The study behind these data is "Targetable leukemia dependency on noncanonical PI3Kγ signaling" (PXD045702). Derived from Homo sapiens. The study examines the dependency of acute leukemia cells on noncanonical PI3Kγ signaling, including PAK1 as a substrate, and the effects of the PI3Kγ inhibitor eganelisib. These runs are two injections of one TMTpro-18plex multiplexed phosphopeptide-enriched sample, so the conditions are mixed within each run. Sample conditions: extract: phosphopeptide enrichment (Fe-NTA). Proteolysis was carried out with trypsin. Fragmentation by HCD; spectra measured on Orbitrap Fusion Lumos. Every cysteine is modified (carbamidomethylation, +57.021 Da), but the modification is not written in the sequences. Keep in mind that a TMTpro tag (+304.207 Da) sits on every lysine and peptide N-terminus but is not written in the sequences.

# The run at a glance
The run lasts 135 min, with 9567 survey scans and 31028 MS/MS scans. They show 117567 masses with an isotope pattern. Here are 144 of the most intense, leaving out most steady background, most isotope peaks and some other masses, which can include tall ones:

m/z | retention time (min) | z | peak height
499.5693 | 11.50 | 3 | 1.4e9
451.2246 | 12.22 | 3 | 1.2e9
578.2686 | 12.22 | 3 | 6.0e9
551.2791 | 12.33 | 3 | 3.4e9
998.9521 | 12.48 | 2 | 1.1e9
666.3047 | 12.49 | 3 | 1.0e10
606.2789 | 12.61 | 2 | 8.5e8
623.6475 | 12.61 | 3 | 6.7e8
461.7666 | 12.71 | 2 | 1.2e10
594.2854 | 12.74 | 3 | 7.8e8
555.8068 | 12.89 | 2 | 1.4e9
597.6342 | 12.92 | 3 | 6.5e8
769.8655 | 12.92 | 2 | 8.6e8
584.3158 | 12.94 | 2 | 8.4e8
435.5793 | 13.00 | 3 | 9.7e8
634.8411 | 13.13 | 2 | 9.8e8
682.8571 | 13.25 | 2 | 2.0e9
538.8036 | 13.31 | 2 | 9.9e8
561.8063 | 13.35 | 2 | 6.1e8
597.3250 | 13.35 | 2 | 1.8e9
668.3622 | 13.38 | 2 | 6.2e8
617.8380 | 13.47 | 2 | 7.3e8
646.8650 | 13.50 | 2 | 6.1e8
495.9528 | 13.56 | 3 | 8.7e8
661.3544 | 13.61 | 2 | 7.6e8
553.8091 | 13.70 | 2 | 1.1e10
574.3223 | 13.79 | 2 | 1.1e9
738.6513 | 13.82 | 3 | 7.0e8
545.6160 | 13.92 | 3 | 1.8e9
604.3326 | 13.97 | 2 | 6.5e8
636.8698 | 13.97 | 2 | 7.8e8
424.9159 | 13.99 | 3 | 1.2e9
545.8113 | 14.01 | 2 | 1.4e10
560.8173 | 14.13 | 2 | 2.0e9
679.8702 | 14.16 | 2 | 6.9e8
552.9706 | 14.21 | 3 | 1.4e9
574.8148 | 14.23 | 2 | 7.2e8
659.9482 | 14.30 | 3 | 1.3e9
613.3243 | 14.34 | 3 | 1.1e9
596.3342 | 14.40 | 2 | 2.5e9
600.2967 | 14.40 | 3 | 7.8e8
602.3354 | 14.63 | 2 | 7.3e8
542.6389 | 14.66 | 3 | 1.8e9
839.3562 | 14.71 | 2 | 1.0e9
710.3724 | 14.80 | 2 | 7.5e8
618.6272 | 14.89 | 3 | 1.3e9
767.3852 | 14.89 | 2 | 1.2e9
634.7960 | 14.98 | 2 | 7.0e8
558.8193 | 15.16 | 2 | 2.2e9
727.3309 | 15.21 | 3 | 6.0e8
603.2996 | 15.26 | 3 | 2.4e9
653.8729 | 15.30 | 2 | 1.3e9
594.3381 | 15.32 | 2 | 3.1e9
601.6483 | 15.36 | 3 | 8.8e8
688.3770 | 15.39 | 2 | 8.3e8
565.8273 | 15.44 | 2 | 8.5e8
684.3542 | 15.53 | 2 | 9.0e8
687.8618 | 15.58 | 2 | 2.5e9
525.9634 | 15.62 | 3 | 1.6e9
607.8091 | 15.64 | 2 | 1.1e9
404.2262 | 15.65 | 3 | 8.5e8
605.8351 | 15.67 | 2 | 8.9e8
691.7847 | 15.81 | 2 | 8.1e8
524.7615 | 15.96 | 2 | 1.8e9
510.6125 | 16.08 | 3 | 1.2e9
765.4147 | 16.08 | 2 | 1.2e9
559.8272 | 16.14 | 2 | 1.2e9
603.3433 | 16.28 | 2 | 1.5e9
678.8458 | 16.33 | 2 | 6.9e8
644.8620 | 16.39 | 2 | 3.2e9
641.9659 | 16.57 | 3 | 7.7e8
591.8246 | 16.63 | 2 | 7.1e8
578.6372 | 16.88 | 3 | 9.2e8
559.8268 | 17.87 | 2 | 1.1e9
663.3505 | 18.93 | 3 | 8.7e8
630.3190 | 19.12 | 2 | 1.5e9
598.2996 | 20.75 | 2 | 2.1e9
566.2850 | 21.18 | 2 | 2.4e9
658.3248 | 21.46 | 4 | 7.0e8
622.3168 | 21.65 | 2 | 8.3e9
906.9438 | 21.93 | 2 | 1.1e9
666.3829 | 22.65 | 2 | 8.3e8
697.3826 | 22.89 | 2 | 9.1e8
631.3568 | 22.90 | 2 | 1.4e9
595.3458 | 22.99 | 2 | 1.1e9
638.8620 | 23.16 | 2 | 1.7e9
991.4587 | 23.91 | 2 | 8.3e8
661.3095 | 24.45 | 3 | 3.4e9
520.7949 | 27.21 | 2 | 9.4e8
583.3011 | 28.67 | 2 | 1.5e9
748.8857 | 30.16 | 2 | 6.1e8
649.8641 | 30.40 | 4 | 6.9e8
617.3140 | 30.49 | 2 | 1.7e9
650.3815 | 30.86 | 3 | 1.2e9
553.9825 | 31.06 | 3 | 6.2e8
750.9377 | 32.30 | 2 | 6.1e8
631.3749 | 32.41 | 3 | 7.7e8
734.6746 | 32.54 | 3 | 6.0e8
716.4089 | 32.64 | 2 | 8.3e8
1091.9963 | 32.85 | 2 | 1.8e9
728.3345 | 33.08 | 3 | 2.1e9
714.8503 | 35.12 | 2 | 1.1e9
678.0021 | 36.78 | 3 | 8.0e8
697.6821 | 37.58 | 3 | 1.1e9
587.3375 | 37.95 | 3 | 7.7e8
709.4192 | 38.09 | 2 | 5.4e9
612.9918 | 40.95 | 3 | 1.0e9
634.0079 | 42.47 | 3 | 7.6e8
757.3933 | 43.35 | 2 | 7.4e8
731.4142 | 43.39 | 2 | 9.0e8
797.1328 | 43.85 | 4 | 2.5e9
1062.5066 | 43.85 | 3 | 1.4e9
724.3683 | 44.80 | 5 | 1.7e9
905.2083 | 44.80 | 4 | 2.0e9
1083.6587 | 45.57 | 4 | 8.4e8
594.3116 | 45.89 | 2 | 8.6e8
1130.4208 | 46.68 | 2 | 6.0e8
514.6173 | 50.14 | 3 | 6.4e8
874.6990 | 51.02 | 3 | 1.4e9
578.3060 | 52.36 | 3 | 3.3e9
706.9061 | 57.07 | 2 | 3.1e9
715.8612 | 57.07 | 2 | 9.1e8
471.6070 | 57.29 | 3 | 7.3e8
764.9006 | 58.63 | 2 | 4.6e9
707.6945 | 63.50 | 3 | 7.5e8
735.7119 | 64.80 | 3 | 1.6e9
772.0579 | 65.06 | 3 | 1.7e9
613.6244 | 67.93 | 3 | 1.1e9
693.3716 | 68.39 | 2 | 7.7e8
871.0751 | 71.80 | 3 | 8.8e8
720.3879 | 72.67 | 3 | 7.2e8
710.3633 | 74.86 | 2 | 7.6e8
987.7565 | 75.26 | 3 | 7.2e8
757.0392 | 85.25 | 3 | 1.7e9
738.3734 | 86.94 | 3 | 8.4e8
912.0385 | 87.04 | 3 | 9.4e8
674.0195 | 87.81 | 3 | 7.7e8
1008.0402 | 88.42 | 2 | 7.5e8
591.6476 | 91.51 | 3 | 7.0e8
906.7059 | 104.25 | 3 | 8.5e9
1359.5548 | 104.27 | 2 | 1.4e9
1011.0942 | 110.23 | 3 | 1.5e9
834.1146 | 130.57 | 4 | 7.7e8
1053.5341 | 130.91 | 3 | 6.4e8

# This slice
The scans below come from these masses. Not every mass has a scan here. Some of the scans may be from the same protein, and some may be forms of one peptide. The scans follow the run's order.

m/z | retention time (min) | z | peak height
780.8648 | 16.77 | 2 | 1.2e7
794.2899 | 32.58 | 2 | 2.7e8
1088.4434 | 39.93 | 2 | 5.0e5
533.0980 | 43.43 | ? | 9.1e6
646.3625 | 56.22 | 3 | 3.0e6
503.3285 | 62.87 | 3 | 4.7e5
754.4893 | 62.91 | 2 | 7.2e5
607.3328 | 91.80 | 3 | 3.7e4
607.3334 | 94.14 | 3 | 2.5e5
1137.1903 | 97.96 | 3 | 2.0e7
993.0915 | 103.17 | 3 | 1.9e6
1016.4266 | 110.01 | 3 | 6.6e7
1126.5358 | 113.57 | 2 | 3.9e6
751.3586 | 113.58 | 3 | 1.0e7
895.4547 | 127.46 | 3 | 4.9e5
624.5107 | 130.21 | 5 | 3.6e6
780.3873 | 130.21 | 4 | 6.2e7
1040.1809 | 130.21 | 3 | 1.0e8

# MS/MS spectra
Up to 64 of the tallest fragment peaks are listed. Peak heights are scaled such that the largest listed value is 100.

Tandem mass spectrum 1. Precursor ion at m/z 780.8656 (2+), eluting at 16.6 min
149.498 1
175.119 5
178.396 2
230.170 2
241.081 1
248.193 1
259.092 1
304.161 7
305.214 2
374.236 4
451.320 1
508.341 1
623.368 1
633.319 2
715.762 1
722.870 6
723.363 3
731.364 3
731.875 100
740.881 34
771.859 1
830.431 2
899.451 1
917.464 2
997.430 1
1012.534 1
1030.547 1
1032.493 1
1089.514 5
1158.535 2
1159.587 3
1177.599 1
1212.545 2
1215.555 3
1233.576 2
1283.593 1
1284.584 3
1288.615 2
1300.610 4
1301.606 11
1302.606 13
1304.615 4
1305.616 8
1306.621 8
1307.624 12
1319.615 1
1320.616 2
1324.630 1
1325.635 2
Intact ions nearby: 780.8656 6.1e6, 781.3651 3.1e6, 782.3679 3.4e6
Proposed sequence: S[+79.9663]GGNEVSIEER (confidence 0.99)
Peak labels:
175.119  y1
241.081  int EE-H2O
259.092  int EE
304.161  y2
305.214  tag ion
633.319  y5
731.364  b5-H3PO4
731.875  parent-H3PO4²⁺
771.859  parent-H2O²⁺
830.431  b6-H3PO4
917.464  b7-H3PO4
997.430  b7-H2O
1030.547  b8-H3PO4
1032.493  y9
1089.514  y10
1159.587  b9-H3PO4

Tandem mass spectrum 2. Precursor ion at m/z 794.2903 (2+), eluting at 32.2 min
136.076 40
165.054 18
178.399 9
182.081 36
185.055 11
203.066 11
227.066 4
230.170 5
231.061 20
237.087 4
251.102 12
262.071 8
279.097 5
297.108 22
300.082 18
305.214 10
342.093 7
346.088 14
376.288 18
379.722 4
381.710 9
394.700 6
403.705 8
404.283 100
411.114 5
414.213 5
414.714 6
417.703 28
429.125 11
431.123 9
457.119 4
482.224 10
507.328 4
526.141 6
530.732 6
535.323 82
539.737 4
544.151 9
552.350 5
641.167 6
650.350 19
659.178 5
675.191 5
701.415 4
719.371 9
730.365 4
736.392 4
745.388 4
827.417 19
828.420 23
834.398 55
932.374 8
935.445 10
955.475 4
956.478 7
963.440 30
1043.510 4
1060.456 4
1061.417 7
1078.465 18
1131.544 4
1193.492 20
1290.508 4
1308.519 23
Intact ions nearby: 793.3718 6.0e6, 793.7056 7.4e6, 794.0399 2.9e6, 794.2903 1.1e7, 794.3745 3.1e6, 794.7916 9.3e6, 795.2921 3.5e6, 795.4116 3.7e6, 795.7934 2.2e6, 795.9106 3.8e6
Proposed sequence: VMDS[+79.9663]DEDDDY (confidence 0.99)
Peak labels:
136.076  Imm-Y
182.081  y1
203.066  int DD-CO
231.061  int DD
279.097  y2-H2O
297.108  y2
305.214  tag ion
346.088  int DDD
376.288  a1
404.283  b1
507.328  a2
535.323  b2
650.350  b3
719.371  b4-H3PO4
834.398  b5-H3PO4
932.374  b5
963.440  b6-H3PO4
1061.417  b6
1078.465  b7-H3PO4
1193.492  b8-H3PO4
1308.519  b9-H3PO4

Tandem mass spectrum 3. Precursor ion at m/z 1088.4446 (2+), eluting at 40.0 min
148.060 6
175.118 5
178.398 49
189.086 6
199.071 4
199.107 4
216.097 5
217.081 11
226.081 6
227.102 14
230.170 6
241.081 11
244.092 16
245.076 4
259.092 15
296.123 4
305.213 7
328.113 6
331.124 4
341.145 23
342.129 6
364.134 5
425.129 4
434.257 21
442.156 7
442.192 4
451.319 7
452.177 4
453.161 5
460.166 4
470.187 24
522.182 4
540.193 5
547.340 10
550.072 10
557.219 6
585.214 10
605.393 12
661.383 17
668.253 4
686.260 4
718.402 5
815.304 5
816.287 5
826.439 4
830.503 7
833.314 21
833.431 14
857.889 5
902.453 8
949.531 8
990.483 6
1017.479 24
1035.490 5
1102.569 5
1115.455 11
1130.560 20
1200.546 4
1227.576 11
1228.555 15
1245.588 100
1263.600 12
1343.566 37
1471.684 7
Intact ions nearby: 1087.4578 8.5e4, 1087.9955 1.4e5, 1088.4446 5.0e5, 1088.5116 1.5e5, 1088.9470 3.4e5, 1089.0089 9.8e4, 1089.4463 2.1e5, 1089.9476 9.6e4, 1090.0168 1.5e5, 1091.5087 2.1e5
Proposed sequence: ELNGDS[+79.9663]DLDPENESEE (confidence 0.99)
Peak labels:
148.060  y1
189.086  int ES-CO
199.071  int ES-H2O
199.107  int PE-CO
216.097  int EN-CO
217.081  int ES
226.081  int EN-H2O
227.102  int PE
244.092  int EN
259.092  y2-H2O
305.213  tag ion
331.124  int NES
341.145  int PEN
342.129  int DPE
364.134  y3
434.257  b1
460.166  int ENES
470.187  int PENE
547.340  b2
557.219  int PENES
661.383  b3
686.260  int PENESE
718.402  b4
815.304  y7-H2O
816.287  y7-NH3
833.314  y7
833.431  b5
902.453  b6-H3PO4
1017.479  b7-H3PO4
1115.455  b7
1130.560  b8-H3PO4
1245.588  b9-H3PO4
1343.566  b9
1471.684  b11-H3PO4

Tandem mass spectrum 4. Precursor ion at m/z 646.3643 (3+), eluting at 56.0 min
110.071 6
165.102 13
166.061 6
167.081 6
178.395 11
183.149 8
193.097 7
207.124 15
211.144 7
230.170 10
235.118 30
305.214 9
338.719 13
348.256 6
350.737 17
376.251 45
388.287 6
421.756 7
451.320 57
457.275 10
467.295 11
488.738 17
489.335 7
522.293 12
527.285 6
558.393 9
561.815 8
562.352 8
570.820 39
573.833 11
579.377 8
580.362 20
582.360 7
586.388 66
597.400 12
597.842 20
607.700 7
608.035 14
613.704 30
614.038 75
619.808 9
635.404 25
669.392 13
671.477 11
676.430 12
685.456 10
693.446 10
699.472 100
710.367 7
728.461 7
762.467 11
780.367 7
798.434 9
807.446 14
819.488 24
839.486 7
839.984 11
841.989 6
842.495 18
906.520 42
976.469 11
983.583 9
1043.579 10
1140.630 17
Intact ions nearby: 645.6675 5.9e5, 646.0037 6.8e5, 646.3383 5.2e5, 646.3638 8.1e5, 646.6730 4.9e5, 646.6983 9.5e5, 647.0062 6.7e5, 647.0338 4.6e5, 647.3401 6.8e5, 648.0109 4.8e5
Proposed sequence: APIIPHSGS[+79.9663]IEK (confidence 0.95)
Peak labels:
110.071  Imm-H
183.149  int PI-CO
207.124  int PH-CO
211.144  int PI
235.118  int PH
305.214  tag ion
348.256  a1
376.251  b1
451.320  y1
467.295  b6²⁺
522.293  y7-H3PO4²⁺
558.393  a3
562.352  y2-H2O
570.820  y8-H3PO4²⁺
573.833  b9-H3PO4²⁺
580.362  y2
586.388  b3
613.704  parent-H3PO4³⁺
619.808  y8²⁺
671.477  a4
693.446  y3
699.472  b4
762.467  y4-H3PO4
819.488  y5-H3PO4
906.520  y6-H3PO4
1043.579  y7-H3PO4
1140.630  y8-H3PO4

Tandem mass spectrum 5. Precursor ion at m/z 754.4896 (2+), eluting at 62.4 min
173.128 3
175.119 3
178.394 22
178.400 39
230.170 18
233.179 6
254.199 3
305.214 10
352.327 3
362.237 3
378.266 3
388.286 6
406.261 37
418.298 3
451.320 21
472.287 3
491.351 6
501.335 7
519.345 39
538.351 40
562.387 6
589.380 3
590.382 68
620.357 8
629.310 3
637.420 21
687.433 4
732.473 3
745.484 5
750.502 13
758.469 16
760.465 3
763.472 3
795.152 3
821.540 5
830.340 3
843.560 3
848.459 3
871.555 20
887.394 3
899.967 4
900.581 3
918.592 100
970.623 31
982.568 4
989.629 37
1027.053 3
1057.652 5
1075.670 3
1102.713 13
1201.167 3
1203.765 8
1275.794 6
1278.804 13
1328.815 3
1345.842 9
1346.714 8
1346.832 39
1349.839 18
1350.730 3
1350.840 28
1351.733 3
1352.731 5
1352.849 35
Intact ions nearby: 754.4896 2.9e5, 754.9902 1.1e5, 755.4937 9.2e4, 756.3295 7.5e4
Proposed sequence: TIAPALVSK (confidence 0.99)
Peak labels:
305.214  tag ion
378.266  a1
406.261  b1
451.320  y1
491.351  a2
501.335  b2-H2O
519.345  b2
538.351  y2
562.387  a3
590.382  b3
637.420  y3
687.433  b4
745.484  parent-H2O²⁺
750.502  y4
758.469  b5
821.540  y5
843.560  a6
871.555  b6
900.581  y6-H2O
918.592  y6
970.623  b7
989.629  y7
1057.652  b8
1102.713  y8

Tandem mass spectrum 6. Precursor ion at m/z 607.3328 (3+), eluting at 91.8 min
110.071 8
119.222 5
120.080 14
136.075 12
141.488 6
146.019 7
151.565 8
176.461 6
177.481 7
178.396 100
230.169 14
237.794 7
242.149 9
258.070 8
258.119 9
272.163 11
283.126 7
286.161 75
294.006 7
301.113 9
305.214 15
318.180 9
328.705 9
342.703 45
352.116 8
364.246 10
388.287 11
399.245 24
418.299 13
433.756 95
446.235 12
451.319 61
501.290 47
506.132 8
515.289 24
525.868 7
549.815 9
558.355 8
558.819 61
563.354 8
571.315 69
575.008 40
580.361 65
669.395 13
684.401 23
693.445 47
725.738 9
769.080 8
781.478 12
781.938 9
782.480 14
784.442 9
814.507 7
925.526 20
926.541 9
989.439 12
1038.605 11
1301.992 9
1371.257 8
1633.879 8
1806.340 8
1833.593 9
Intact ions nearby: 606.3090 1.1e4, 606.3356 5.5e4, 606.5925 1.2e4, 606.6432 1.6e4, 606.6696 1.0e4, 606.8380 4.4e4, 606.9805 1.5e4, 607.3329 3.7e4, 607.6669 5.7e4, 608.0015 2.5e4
Proposed sequence: EHLLS[+79.9663]YLEK (confidence 0.99)
Peak labels:
110.071  Imm-H
136.075  Imm-Y
286.161  b2²⁺
305.214  tag ion
342.703  b3²⁺
399.245  b4²⁺
433.756  b5-H3PO4²⁺
451.319  y1
515.289  b6-H3PO4²⁺
571.315  b2
580.361  y2
684.401  b3
693.445  y3
925.526  y5-H3PO4
1038.605  y6-H3PO4

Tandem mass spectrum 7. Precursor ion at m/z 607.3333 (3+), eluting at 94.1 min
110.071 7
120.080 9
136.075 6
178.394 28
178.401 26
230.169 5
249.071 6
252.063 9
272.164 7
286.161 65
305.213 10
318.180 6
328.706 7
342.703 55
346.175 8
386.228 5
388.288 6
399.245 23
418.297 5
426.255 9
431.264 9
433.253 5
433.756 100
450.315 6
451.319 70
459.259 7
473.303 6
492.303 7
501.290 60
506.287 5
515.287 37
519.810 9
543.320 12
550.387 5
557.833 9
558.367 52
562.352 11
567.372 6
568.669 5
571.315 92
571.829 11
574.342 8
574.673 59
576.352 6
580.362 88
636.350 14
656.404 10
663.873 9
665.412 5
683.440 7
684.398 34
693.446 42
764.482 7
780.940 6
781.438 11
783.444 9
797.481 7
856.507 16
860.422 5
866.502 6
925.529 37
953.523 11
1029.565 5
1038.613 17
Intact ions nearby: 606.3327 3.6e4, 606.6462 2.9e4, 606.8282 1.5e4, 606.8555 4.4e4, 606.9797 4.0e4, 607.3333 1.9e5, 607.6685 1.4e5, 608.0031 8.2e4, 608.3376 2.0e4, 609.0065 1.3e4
Same precursor as scan 6, but 2 min later. Shared peaks include scan 6's b2, b2²⁺, b3, b3²⁺, b4²⁺, y1, y2 and y3.
Proposed sequence: EHLLS[+79.9663]YLEK (confidence 0.99)
Peak labels:
110.071  Imm-H
136.075  Imm-Y
286.161  b2²⁺
305.213  tag ion
342.703  b3²⁺
399.245  b4²⁺
433.756  b5-H3PO4²⁺
451.319  y1
515.287  b6-H3PO4²⁺
519.810  y6-H3PO4²⁺
543.320  a2
562.352  y2-H2O
571.315  b2
571.829  b7-H3PO4²⁺
574.673  parent-H3PO4³⁺
576.352  y7-H3PO4²⁺
580.362  y2
636.350  b8-H3PO4²⁺
656.404  a3
684.398  b3
693.446  y3
797.481  b4
856.507  y4
866.502  b5-H3PO4
925.529  y5-H3PO4
1029.565  b6-H3PO4
1038.613  y6-H3PO4

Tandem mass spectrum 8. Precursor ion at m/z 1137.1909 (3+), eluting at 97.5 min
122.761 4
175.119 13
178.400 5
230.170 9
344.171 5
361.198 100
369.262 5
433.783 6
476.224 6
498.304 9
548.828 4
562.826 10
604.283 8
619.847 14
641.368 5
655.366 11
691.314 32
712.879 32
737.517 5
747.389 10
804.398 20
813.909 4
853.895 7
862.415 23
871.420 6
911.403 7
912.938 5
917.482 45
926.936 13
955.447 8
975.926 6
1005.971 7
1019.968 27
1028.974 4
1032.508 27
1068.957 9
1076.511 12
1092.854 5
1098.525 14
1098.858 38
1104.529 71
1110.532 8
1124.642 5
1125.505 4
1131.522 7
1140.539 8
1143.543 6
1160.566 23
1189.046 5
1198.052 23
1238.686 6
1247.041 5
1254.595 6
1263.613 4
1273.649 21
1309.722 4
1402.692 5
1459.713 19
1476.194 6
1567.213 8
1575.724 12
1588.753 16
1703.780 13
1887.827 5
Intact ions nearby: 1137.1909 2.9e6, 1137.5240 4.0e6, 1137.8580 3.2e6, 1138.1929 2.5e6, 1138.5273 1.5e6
Proposed sequence: KEEENADS[+79.9663]DDEGELQDLLSQDWR (confidence 0.99)
Peak labels:
175.119  y1
344.171  y2-NH3
361.198  y2
369.262  b1²⁺
433.783  b2²⁺
476.224  y3
498.304  b3²⁺
562.826  b4²⁺
604.283  y4
619.847  b5²⁺
655.366  b6²⁺
691.314  y5
712.879  b7²⁺
737.517  b1
747.389  b8-H3PO4²⁺
804.398  y6
853.895  b9²⁺
862.415  b10-H3PO4²⁺
911.403  b10²⁺
917.482  y7
926.936  b11-H3PO4²⁺
955.447  b12-H3PO4²⁺
975.926  b11²⁺
1019.968  b13-H3PO4²⁺
1032.508  y8
1068.957  b13²⁺
1076.511  b14-H3PO4²⁺
1104.529  parent-H3PO4³⁺
1124.642  b4
1125.505  b14²⁺
1131.522  parent-NH3³⁺
1140.539  b15-H3PO4²⁺
1143.543  y9-NH3
1160.566  y9
1198.052  b16-H3PO4²⁺
1238.686  b5
1247.041  b16²⁺
1254.595  b17-H3PO4²⁺
1273.649  y10
1309.722  b6
1402.692  y11
1459.713  y12
1476.194  b21-H3PO4²⁺
1588.753  y13
1703.780  y14
1887.827  y16-H3PO4

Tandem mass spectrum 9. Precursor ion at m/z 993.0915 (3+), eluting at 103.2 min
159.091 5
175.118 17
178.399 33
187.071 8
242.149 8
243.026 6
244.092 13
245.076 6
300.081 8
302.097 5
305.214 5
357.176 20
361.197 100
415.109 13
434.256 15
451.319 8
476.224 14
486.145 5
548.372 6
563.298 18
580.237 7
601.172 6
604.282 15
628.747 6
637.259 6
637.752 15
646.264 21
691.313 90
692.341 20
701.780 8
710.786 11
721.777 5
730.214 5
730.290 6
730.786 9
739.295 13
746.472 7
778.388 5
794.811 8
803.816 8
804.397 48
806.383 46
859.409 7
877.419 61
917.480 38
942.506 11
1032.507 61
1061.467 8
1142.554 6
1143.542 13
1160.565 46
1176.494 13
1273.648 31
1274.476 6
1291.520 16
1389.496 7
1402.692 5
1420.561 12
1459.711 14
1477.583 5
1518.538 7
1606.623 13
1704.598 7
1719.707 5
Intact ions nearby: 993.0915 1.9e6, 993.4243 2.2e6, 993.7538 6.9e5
Against scan 8, this peptide measures about 432.30 Da lighter. Recurring here: that scan's y5, y6, y7, y8, y9, y10, y11 and y12. Moved by the same mass: that scan's b4 to 692.341 (b3 here), b5 to 806.383 (b4 here), b6 to 877.419 (b5 here).
Proposed sequence: EEENADS[+79.9663]DDEGELQDLLSQDWR (confidence 0.99)
Peak labels:
159.091  Imm-W
175.118  y1
187.071  int AD
242.149  int LQ
244.092  int EN
245.076  int DE
302.097  int DEG
305.214  tag ion
357.176  int LQD
361.197  y2
434.256  b1
476.224  y3
563.298  b2
604.282  y4
691.313  y5
692.341  b3
778.388  a4
804.397  y6
806.383  b4
859.409  b5-H2O
877.419  b5
917.480  y7
1032.507  y8
1061.467  b7-H3PO4
1142.554  y9-H2O
1143.542  y9-NH3
1160.565  y9
1176.494  b8-H3PO4
1273.648  y10
1274.476  b8
1291.520  b9-H3PO4
1389.496  b9
1402.692  y11
1420.561  b10-H3PO4
1459.711  y12
1477.583  b11-H3PO4
1518.538  b10
1606.623  b12-H3PO4
1704.598  b12
1719.707  b13-H3PO4

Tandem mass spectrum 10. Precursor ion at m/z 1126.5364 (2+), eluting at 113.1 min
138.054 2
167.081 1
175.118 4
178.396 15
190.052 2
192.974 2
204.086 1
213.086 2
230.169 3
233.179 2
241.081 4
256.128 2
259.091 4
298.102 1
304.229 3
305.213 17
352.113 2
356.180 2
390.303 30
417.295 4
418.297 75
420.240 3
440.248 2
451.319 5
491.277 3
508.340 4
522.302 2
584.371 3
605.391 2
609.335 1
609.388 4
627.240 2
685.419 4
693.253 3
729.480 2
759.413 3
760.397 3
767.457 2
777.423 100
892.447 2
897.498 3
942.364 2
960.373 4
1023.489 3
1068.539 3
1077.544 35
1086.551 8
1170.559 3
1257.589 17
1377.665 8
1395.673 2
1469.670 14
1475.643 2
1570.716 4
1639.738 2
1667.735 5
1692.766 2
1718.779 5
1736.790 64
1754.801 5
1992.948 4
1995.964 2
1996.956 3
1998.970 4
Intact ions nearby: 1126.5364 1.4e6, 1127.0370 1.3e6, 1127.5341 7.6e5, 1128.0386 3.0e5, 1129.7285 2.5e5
Proposed sequence: IPS[+79.9663]TPDSFMDPASALYR (confidence 0.95)
Peak labels:
175.118  y1
213.086  int PD
256.128  int PAS
305.213  tag ion
390.303  a1
418.297  b1
440.248  int PASAL
522.302  y4
584.371  b3-H3PO4
609.335  y5
685.419  b4-H3PO4
693.253  int PDSFMD
759.413  y7-H2O
760.397  y7-NH3
777.423  y7
892.447  y8
897.498  b6-H3PO4
1023.489  y9
1077.544  parent-H3PO4²⁺
1170.559  y10
1257.589  y11
1377.665  b10-H3PO4
1469.670  y13
1475.643  b10
1570.716  y14
1639.738  y15-H3PO4
1736.790  y16-H3PO4

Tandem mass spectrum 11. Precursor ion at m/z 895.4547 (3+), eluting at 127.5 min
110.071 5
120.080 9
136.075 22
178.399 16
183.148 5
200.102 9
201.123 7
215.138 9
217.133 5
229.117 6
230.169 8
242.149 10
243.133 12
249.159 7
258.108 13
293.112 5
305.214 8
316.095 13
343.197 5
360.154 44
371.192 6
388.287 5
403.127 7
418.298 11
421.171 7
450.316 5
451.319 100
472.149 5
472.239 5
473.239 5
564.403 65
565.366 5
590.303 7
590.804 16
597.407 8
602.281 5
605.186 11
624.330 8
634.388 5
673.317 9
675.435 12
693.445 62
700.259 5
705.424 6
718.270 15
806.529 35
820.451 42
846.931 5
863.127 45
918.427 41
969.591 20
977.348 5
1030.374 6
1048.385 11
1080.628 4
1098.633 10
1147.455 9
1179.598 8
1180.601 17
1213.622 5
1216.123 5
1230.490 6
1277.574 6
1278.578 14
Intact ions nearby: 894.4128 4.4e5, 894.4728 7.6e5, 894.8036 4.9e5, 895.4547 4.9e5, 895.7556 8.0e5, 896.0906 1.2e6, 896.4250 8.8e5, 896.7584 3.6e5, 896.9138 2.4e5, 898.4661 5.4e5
Proposed sequence: none found

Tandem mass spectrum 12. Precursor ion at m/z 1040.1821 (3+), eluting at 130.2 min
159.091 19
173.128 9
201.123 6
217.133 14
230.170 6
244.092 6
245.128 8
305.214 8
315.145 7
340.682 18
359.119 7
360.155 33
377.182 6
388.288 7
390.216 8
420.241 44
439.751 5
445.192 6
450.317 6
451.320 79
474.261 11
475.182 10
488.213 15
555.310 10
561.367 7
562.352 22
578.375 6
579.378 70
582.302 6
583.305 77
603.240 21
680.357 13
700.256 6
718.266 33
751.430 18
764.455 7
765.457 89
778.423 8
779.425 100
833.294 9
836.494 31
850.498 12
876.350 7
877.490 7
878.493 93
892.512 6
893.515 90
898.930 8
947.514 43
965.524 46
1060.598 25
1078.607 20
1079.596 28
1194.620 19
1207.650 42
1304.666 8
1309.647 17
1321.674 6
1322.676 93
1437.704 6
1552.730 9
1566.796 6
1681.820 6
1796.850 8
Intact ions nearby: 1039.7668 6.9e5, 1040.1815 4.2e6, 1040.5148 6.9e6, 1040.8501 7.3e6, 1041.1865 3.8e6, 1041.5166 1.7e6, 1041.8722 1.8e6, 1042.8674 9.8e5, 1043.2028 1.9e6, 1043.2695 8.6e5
Proposed sequence: DYPVVSIEDPFDQDDWGAWQK (confidence 0.99)
Peak labels:
159.091  Imm-W
173.128  int SI-CO
201.123  int SI
217.133  int PF-CO
244.092  int DQ
245.128  int PF
305.214  tag ion
315.145  int WQ
359.119  int DQD
360.155  int DPF
420.241  b1
445.192  int SIED
451.320  y1
475.182  int DPFD
488.213  int PFDQ
555.310  a2
561.367  y2-H2O
562.352  y2-NH3
579.378  y2
583.305  b2
603.240  int PFDQD
680.357  b3
718.266  int PFDQDD
751.430  a4
765.457  y3
779.425  b4
836.494  y4
850.498  a5
878.493  b5
893.515  y5
898.930  y12²⁺
947.514  b6-H2O
965.524  b6
1060.598  b7-H2O
1078.607  b7
1079.596  y6
1194.620  y7
1207.650  b8
1304.666  b9-H2O
1309.647  y8
1322.676  b9
1437.704  y9
1552.730  y10
1566.796  b11
1681.820  b12
1796.850  y12

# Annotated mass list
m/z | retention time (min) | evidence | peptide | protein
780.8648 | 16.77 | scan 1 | S[+79.9663]GGNEVSIEER | WDR43
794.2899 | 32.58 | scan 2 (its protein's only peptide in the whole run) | VMDS[+79.9663]DEDDDY | PDCD5 (rests on one peptide)
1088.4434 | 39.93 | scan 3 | ELNGDS[+79.9663]DLDPENESEE | WDR43
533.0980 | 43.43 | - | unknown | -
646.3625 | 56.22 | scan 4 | APIIPHSGS[+79.9663]IEK | ZNF830
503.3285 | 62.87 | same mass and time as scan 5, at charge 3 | TIAPALVSK | ENO1
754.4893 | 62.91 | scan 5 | TIAPALVSK | ENO1
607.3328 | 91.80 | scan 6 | EHLLS[+79.9663]YLEK | TMOD3
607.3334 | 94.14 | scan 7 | EHLLS[+79.9663]YLEK | TMOD3
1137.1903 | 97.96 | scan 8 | KEEENADS[+79.9663]DDEGELQDLLSQDWR | ZNF830
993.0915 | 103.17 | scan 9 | EEENADS[+79.9663]DDEGELQDLLSQDWR | ZNF830
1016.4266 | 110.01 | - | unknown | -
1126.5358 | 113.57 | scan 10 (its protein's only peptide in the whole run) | IPS[+79.9663]TPDSFMDPASALYR | PSMB4 (rests on one peptide)
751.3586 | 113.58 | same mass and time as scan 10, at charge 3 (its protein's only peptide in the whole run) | IPS[+79.9663]TPDSFMDPASALYR | PSMB4 (rests on one peptide)
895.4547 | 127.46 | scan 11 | unknown | -
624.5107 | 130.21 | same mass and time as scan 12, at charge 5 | DYPVVSIEDPFDQDDWGAWQK | ENO1
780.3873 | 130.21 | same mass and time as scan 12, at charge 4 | DYPVVSIEDPFDQDDWGAWQK | ENO1
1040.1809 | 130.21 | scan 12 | DYPVVSIEDPFDQDDWGAWQK | ENO1

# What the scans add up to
- Scans 1 and 3: 2 peptides of WD repeat-containing protein 43 (WDR43, Q15061). These scans cover residues 431-441 and 661-676 of its 677 residues.
- Scans 4, 8 and 9: 3 peptides of Zinc finger protein 830 (ZNF830, Q96NB3). These scans cover residues 217-228 and 344-366 of its 372 residues.
- Scans 5 and 12: 2 peptides of Alpha-enolase (ENO1, P06733). These scans cover residues 72-80 and 286-306 of its 434 residues.